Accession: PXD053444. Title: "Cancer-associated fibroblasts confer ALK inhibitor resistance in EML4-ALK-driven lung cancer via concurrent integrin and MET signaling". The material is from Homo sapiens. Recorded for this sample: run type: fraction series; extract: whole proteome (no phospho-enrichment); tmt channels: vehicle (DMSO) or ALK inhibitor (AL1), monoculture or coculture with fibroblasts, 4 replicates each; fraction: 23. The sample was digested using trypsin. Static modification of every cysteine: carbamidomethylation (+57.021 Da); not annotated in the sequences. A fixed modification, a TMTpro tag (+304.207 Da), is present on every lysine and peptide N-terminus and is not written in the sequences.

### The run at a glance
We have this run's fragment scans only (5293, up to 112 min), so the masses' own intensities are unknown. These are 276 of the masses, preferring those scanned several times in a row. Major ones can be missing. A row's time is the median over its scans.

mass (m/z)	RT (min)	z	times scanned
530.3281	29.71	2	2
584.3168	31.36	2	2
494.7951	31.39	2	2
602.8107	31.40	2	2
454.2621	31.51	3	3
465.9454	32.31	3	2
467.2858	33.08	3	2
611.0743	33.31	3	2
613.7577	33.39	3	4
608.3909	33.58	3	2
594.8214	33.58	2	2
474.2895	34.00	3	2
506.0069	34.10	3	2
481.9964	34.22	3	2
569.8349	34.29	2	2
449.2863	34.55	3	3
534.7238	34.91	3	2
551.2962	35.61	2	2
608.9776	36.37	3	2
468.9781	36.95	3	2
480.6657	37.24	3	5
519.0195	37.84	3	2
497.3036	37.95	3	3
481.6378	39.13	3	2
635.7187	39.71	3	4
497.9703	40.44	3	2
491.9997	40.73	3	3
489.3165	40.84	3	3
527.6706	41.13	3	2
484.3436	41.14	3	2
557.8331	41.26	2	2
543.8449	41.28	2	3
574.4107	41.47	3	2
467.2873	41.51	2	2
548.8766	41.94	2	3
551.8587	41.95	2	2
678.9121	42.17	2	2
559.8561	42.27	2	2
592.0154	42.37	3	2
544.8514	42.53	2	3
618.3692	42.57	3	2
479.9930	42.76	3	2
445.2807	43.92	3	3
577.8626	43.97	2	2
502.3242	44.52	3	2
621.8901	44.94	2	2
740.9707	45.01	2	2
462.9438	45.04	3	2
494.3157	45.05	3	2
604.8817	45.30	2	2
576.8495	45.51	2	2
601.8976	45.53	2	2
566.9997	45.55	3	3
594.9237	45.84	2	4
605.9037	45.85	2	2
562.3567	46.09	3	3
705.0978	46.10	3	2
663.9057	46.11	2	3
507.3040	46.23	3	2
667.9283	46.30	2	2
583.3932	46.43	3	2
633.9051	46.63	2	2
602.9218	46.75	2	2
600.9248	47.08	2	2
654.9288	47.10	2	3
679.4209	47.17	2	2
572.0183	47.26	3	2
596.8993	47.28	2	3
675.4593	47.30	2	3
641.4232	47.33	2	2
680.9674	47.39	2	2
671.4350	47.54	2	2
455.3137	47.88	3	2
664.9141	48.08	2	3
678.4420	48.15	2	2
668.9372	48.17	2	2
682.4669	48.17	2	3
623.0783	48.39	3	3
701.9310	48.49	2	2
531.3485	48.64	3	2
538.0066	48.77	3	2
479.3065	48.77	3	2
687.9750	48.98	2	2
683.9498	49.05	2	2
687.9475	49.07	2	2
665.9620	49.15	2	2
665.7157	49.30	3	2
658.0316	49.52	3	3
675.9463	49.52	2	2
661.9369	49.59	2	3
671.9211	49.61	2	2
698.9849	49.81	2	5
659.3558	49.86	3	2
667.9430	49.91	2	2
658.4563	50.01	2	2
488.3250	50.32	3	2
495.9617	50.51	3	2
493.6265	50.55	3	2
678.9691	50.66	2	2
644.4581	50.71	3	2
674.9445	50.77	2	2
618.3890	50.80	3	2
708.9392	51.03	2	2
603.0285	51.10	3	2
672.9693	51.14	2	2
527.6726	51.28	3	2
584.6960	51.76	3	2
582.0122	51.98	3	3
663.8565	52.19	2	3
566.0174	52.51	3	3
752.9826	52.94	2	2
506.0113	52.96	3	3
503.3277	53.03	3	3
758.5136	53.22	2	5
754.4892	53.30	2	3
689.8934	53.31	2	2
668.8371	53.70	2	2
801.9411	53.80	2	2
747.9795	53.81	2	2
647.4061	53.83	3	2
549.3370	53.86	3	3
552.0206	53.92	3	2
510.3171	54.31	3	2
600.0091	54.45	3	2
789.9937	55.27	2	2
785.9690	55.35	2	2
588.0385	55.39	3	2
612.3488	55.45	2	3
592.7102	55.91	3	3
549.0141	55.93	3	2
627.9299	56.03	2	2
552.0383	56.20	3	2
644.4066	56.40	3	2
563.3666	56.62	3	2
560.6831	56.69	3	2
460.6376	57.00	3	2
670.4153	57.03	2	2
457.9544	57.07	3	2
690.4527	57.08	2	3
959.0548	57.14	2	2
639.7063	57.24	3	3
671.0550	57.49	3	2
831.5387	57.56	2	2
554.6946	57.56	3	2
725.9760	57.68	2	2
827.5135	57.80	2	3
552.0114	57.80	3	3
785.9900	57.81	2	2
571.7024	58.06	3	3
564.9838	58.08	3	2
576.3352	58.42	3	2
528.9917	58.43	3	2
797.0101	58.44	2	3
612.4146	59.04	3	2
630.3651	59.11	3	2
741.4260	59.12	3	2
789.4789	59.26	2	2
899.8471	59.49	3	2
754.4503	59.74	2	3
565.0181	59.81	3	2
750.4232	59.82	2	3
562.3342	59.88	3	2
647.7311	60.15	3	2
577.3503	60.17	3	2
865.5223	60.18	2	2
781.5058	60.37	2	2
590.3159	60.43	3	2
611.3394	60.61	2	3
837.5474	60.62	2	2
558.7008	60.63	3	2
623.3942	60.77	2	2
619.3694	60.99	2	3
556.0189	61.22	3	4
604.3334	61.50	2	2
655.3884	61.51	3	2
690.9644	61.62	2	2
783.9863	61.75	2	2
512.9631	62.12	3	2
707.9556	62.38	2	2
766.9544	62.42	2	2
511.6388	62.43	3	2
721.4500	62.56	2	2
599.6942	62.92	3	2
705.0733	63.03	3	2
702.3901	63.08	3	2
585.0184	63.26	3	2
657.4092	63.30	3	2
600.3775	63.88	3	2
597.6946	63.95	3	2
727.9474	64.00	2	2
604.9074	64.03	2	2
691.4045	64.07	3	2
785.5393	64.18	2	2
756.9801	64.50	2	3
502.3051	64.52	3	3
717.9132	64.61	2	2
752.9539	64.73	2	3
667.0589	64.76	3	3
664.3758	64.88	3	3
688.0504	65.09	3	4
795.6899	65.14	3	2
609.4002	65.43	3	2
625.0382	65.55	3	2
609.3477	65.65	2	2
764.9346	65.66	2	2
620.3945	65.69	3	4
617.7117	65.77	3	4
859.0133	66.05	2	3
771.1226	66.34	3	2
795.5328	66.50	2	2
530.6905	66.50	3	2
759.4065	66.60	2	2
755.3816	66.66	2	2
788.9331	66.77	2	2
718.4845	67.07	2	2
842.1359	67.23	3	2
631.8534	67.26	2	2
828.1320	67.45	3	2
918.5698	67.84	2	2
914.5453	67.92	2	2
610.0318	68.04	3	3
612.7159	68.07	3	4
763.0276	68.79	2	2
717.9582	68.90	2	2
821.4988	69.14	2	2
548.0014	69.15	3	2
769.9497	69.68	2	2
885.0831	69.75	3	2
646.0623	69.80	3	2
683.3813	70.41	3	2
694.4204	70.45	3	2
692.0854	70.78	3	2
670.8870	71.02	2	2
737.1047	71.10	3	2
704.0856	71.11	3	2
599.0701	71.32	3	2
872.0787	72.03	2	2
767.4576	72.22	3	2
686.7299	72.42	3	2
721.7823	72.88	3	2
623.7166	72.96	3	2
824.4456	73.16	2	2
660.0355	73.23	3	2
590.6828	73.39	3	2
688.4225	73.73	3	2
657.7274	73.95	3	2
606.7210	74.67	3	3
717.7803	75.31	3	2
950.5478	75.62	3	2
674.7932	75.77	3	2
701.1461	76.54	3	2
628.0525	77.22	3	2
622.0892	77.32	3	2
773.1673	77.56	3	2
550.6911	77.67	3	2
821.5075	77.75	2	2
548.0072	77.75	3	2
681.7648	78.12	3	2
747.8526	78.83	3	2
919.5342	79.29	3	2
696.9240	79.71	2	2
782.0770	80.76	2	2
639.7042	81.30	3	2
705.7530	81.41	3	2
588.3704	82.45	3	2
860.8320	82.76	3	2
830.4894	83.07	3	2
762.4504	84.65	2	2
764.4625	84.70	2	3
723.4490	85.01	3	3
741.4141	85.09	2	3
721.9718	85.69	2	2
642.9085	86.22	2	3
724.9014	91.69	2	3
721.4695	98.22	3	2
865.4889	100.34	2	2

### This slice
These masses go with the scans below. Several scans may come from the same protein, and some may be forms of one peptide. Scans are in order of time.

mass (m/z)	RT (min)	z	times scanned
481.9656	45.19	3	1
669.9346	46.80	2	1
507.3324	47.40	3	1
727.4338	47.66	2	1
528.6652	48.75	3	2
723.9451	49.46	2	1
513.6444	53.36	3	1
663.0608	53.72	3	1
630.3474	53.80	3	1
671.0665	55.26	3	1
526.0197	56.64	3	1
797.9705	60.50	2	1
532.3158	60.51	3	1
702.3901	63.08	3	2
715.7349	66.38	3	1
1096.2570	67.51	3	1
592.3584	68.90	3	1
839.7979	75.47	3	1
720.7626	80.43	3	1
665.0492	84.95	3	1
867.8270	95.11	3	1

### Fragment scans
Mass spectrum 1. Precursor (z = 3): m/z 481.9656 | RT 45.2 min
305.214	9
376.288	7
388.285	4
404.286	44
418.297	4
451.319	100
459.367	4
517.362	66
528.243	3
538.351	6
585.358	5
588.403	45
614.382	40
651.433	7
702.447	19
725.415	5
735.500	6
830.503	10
Rank 1: VLANQYK (firm, 99%)
Assignments: [(305.214, "intact tag"), (376.288, "a1"), (404.286, "b1"), (451.319, "y1"), (517.362, "b2"), (588.403, "b3"), (614.382, "y2"), (702.447, "b4"), (725.415, "y3-NH3"), (830.503, "b5")]

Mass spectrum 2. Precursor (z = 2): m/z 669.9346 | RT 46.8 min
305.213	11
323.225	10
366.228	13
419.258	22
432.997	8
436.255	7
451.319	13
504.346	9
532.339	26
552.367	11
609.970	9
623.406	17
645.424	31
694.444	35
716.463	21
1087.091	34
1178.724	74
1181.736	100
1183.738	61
Rank 1: NLIAATK (firm, 99%)
Assignments: [(305.213, "intact tag"), (419.258, "b1"), (451.319, "y1"), (504.346, "a2"), (532.339, "b2"), (552.367, "y2"), (623.406, "y3"), (645.424, "b3"), (694.444, "y4"), (716.463, "b4")]

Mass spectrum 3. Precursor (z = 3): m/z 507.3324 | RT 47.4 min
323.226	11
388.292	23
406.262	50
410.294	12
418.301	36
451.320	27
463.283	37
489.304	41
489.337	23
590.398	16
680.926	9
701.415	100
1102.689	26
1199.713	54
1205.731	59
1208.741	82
Rank 1: IAPDVLRK (good, 95%)
Assignments: [(410.294, "y4²⁺"), (418.301, "b1"), (451.320, "y1"), (489.337, "b2"), (590.398, "y2-NH3"), (701.415, "b4"), (1102.689, "y7")]

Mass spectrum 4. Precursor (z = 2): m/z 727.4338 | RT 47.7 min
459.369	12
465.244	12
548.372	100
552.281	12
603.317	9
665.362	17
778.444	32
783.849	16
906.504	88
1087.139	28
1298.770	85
Rank 1: CSLLQPK (good, 90%)
Assignments: [(465.244, "b1"), (548.372, "y2"), (552.281, "b2"), (665.362, "b3"), (778.444, "b4"), (906.504, "b5")]

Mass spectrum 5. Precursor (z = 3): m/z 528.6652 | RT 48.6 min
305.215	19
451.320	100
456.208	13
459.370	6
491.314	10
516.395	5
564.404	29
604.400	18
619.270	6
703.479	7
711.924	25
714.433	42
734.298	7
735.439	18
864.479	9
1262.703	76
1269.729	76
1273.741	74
Rank 1: SVLMERLK (firm, 99%)
Assignments: [(305.215, "intact tag"), (451.320, "y1"), (491.314, "b2"), (564.404, "y2"), (604.400, "b3"), (703.479, "y3-NH3"), (735.439, "b4"), (864.479, "b5")]

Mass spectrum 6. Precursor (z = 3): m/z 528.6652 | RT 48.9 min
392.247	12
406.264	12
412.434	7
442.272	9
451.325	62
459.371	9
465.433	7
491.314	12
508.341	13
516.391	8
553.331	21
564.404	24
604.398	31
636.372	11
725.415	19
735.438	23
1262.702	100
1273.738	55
The same precursor as scan 5 and at about the same time. Shared peaks include scan 5's b2, b3, b4, y1 and y2.
Rank 1: SVLMERLK (firm, 99%)
Assignments: [(392.247, "b1"), (451.325, "y1"), (491.314, "b2"), (564.404, "y2"), (604.398, "b3"), (735.438, "b4")]

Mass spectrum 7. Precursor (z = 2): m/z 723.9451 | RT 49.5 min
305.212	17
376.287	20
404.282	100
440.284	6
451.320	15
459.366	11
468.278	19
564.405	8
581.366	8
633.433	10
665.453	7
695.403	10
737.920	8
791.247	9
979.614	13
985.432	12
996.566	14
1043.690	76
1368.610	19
Rank 1: YLNSTLK (firm, 99%)
Assignments: [(305.212, "intact tag"), (440.284, "a1"), (451.320, "y1"), (468.278, "b1"), (564.405, "y2"), (581.366, "b2"), (665.453, "y3"), (695.403, "b3"), (979.614, "y6"), (996.566, "b6")]

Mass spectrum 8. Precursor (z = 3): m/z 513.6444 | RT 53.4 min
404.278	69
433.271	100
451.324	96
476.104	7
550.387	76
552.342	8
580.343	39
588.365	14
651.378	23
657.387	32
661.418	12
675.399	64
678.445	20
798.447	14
Rank 1: VPSSWQVK (firm, 99%)
Assignments: [(404.278, "b1"), (451.324, "y1"), (550.387, "y2"), (588.365, "b3"), (657.387, "b4-H2O"), (661.418, "y3-NH3"), (675.399, "b4"), (678.445, "y3")]

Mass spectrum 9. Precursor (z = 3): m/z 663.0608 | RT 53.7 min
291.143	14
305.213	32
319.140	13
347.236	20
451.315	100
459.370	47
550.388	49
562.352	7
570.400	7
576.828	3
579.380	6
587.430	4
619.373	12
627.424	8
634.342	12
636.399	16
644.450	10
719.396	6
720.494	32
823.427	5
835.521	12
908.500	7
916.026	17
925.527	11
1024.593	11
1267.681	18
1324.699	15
Rank 1: RFSMVVQDGIVK (firm, 99%)
Assignments: [(305.213, "intact tag"), (451.315, "y1"), (550.388, "y2"), (576.828, "b7²⁺"), (634.342, "b8²⁺"), (719.396, "b10²⁺"), (720.494, "y4"), (835.521, "y5"), (908.500, "b5-NH3"), (925.527, "b5"), (1024.593, "b6"), (1267.681, "b8"), (1324.699, "b9")]

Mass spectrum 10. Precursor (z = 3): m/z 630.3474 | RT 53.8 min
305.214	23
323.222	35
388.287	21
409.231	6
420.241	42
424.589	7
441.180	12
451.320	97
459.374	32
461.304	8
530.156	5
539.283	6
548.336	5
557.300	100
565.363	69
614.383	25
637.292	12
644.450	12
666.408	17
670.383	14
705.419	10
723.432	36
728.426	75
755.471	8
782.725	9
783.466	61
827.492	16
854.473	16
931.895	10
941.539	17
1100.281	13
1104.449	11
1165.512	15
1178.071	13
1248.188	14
Rank 1: LFHDMNVNYK (firm, 99%)
Assignments: [(305.214, "intact tag"), (409.231, "b4²⁺"), (451.320, "y1"), (565.363, "b2"), (614.383, "y2"), (728.426, "y3"), (827.492, "y4"), (941.539, "y5")]

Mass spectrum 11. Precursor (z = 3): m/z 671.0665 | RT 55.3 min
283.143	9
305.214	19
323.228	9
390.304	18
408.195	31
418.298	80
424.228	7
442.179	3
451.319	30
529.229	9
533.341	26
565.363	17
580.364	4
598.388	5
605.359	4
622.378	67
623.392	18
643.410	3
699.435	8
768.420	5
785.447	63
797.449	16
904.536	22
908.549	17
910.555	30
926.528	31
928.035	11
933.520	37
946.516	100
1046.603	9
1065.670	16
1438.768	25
Rank 1: LPQSTDPLRTFK (firm, 99%)
Assignments: [(305.214, "intact tag"), (390.304, "a1"), (418.298, "b1"), (451.319, "y1"), (533.341, "y6²⁺"), (598.388, "y2"), (643.410, "b3"), (699.435, "y3"), (797.449, "y11²⁺"), (946.516, "b6"), (1065.670, "y6")]

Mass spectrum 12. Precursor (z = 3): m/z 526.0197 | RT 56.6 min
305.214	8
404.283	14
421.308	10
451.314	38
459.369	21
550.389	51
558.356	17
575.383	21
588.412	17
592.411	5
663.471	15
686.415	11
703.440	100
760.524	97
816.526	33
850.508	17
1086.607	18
Rank 1: REILPLVK (firm, 99%)
Assignments: [(305.214, "intact tag"), (550.389, "y2"), (663.471, "y3"), (686.415, "b3-NH3"), (703.440, "b3"), (760.524, "y4"), (816.526, "b4")]

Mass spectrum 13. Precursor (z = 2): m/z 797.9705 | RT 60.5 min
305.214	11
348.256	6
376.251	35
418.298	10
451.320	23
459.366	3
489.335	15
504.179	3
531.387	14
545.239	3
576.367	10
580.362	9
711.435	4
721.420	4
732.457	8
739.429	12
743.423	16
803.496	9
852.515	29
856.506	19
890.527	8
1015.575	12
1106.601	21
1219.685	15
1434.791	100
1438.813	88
Rank 1: ALSYLYEK (firm, 99%)
Assignments: [(305.214, "intact tag"), (348.256, "a1"), (376.251, "b1"), (451.320, "y1"), (489.335, "b2"), (576.367, "b3"), (580.362, "y2"), (711.435, "a4"), (721.420, "b4-H2O"), (739.429, "b4"), (743.423, "y3"), (852.515, "b5"), (856.506, "y4"), (1015.575, "b6"), (1106.601, "y6"), (1219.685, "y7")]

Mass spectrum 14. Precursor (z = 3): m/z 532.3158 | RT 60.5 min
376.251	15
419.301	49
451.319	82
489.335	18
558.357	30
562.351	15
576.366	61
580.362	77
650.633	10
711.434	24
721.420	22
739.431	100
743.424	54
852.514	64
The same neutral mass as scan 13, at another charge and at about the same time. Recurring here: scan 13's b1, b2, b3, b4, b5, y1, y2 and y3.
Rank 1: ALSYLYEK (firm, 99%)
Assignments: [(376.251, "b1"), (451.319, "y1"), (489.335, "b2"), (558.357, "b3-H2O"), (562.351, "y2-H2O"), (576.366, "b3"), (580.362, "y2"), (711.434, "a4"), (721.420, "b4-H2O"), (739.431, "b4"), (743.424, "y3"), (852.514, "b5")]

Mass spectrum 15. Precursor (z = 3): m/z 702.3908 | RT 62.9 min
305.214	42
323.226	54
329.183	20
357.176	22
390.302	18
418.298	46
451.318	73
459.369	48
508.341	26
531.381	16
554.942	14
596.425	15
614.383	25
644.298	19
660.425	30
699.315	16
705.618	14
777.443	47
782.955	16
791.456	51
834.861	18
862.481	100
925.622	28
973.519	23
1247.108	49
Rank 1: LLESDYFRYYK (firm, 99%)
Assignments: [(305.214, "intact tag"), (390.302, "a1"), (418.298, "b1"), (451.318, "y1"), (531.381, "b2"), (614.383, "y2"), (660.425, "b3"), (777.443, "y3"), (862.481, "b5")]

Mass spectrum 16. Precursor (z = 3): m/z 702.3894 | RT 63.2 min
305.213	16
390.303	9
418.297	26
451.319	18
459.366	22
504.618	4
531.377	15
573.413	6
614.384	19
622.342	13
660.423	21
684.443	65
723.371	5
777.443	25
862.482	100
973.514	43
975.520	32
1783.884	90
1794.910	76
The same precursor as scan 15 and at about the same time. Recurring here: scan 15's b1, b2, b3, b5, y1, y2 and y3.
Rank 1: LLESDYFRYYK (firm, 99%)
Assignments: [(305.213, "intact tag"), (390.303, "a1"), (418.297, "b1"), (451.319, "y1"), (531.377, "b2"), (614.384, "y2"), (622.342, "y6²⁺"), (660.423, "b3"), (723.371, "y8²⁺"), (777.443, "y3"), (862.482, "b5")]

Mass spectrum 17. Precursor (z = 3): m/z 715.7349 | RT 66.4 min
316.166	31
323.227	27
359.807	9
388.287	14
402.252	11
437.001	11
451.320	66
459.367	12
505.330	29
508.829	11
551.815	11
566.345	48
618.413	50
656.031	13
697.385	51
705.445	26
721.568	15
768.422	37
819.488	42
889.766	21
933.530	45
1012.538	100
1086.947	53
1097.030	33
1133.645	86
Rank 1: TVLSNNLSPFAMDK (firm, 99%)
Assignments: [(316.166, "PFA internal"), (451.320, "y1"), (505.330, "b2"), (566.345, "y2"), (618.413, "b3"), (697.385, "y3"), (705.445, "b4"), (768.422, "y4"), (819.488, "b5"), (933.530, "b6"), (1012.538, "y6"), (1133.645, "b8")]

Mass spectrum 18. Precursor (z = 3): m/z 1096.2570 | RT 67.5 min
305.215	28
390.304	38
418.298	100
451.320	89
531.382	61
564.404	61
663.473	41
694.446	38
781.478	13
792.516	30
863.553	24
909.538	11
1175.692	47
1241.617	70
Rank 1: ILYSQCGDVMRALGQNPTNAEVLK via the M+1 peak (good, 85%); else ILYSQCGDVMRALGQN(+0.98)PTNAEVLK (speculative, 10%)
Assignments for the leading candidate: [(305.215, "intact tag"), (390.304, "a1"), (418.298, "b1"), (451.320, "y1"), (531.382, "b2"), (564.404, "y2"), (663.473, "y3"), (694.446, "b3"), (781.478, "b4"), (792.516, "y4"), (863.553, "y5"), (909.538, "b5"), (1175.692, "y8"), (1241.617, "b8")]

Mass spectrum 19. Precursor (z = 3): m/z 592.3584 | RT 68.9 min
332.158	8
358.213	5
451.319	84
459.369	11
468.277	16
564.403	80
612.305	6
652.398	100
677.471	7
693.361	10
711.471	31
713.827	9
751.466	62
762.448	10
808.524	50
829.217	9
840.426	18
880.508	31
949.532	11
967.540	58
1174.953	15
Rank 1: YLAVESPFLK (firm, 99%)
Assignments: [(332.158, "SPF internal"), (358.213, "PFL internal"), (451.319, "y1"), (468.277, "b1"), (564.403, "y2"), (652.398, "b3"), (711.471, "y3"), (751.466, "b4"), (808.524, "y4"), (880.508, "b5"), (949.532, "b6-H2O"), (967.540, "b6")]

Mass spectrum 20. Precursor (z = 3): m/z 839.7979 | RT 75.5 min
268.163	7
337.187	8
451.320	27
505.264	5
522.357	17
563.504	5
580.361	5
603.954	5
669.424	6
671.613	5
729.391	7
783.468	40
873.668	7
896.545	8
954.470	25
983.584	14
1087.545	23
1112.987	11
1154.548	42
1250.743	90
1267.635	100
Rank 1: SMM(+15.99)GGGLAEIPGLSINFAK (tentative, 50%); else SM(+15.99)MGGGLAEIPGLSINFAK (tentative, 50%)
Assignments for the leading candidate: [(268.163, "IPG internal"), (451.320, "y1"), (522.357, "y2"), (669.424, "y3"), (783.468, "y4"), (896.545, "y5"), (954.470, "b7"), (983.584, "y6"), (1154.548, "b9"), (1250.743, "y9"), (1267.635, "b10")]

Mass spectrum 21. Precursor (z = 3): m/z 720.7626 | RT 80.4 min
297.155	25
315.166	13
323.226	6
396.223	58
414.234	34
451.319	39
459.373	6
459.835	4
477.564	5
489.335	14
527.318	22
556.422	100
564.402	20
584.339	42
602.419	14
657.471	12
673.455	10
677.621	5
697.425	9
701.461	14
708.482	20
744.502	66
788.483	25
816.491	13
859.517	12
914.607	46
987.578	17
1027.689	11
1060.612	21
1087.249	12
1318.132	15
Rank 1: ALLADAQLMLDHLK (firm, 99%)
Assignments: [(451.319, "y1"), (489.335, "b2"), (564.402, "y2"), (602.419, "b3"), (673.455, "b4"), (701.461, "y3"), (788.483, "b5"), (816.491, "y4"), (859.517, "b6"), (987.578, "b7"), (1060.612, "y6")]

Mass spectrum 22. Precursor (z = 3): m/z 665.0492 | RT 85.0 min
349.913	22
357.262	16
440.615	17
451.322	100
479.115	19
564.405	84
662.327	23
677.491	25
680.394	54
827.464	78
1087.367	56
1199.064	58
Rank 1: FIDFIDTCLIK (firm, 99%)
Assignments: [(451.322, "y1"), (564.405, "y2"), (677.491, "y3"), (680.394, "b3"), (827.464, "b4")]

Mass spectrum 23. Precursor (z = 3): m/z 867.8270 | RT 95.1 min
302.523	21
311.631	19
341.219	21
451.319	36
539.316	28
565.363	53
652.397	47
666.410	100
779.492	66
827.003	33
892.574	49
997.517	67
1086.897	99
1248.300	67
Rank 1: SFLSEELGSEVLNLLTNK (good, 90%)
Assignments: [(341.219, "LNL internal"), (451.319, "y1"), (539.316, "b2"), (565.363, "y2"), (652.397, "b3"), (666.410, "y3"), (779.492, "y4"), (892.574, "y5"), (997.517, "b6")]

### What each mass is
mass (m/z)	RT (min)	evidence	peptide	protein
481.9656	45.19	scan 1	VLANQYK	ADSS2
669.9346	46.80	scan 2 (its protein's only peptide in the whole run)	NLIAATK	ARHGAP10 (rests on one peptide)
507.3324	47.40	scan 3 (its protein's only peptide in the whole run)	IAPDVLRK	AP3B1 (or a close relative) (rests on one peptide)
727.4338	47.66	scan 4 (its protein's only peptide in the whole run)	CSLLQPK	SVIL (rests on one peptide)
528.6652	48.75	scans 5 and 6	SVLMERLK	SAFB2 (or a close relative)
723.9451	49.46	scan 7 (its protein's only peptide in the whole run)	YLNSTLK	ASCC3 (rests on one peptide)
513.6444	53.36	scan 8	VPSSWQVK	SLFN5
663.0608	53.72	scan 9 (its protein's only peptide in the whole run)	RFSMVVQDGIVK	PRDX5 (rests on one peptide)
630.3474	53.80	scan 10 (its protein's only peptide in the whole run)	LFHDMNVNYK	GLRX2 (rests on one peptide)
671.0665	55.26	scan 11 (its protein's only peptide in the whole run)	LPQSTDPLRTFK	MANBA (rests on one peptide)
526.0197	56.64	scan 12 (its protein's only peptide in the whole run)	REILPLVK	PPP4R4 (rests on one peptide)
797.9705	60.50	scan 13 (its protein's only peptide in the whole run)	ALSYLYEK	KYAT3 (rests on one peptide)
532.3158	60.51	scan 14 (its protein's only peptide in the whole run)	ALSYLYEK	KYAT3 (rests on one peptide)
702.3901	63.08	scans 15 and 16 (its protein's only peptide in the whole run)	LLESDYFRYYK	ERO1A (rests on one peptide)
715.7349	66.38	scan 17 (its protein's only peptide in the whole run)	TVLSNNLSPFAMDK	EP300 (rests on one peptide)
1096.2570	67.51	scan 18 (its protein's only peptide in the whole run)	ILYSQCGDVMRALGQNPTNAEVLK via the M+1 peak	MYL6 (or a close relative) (rests on one peptide)
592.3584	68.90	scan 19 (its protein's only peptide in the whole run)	YLAVESPFLK	CPT1A (rests on one peptide)
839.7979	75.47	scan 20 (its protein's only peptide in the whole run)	SMM(+15.99)GGGLAEIPGLSINFAK (site uncertain)	HSD17B4 (rests on one peptide)
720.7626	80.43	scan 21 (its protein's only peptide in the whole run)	ALLADAQLMLDHLK	MYO18A (rests on one peptide)
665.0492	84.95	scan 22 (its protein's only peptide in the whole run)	FIDFIDTCLIK	MINK1 (rests on one peptide)
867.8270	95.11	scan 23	SFLSEELGSEVLNLLTNK	SLFN5

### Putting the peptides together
- Scans 8 and 23: 2 peptides of Schlafen family member 5 (SLFN5, Q08AF3). These scans cover residues 309-316 and 542-559 of its 891 residues.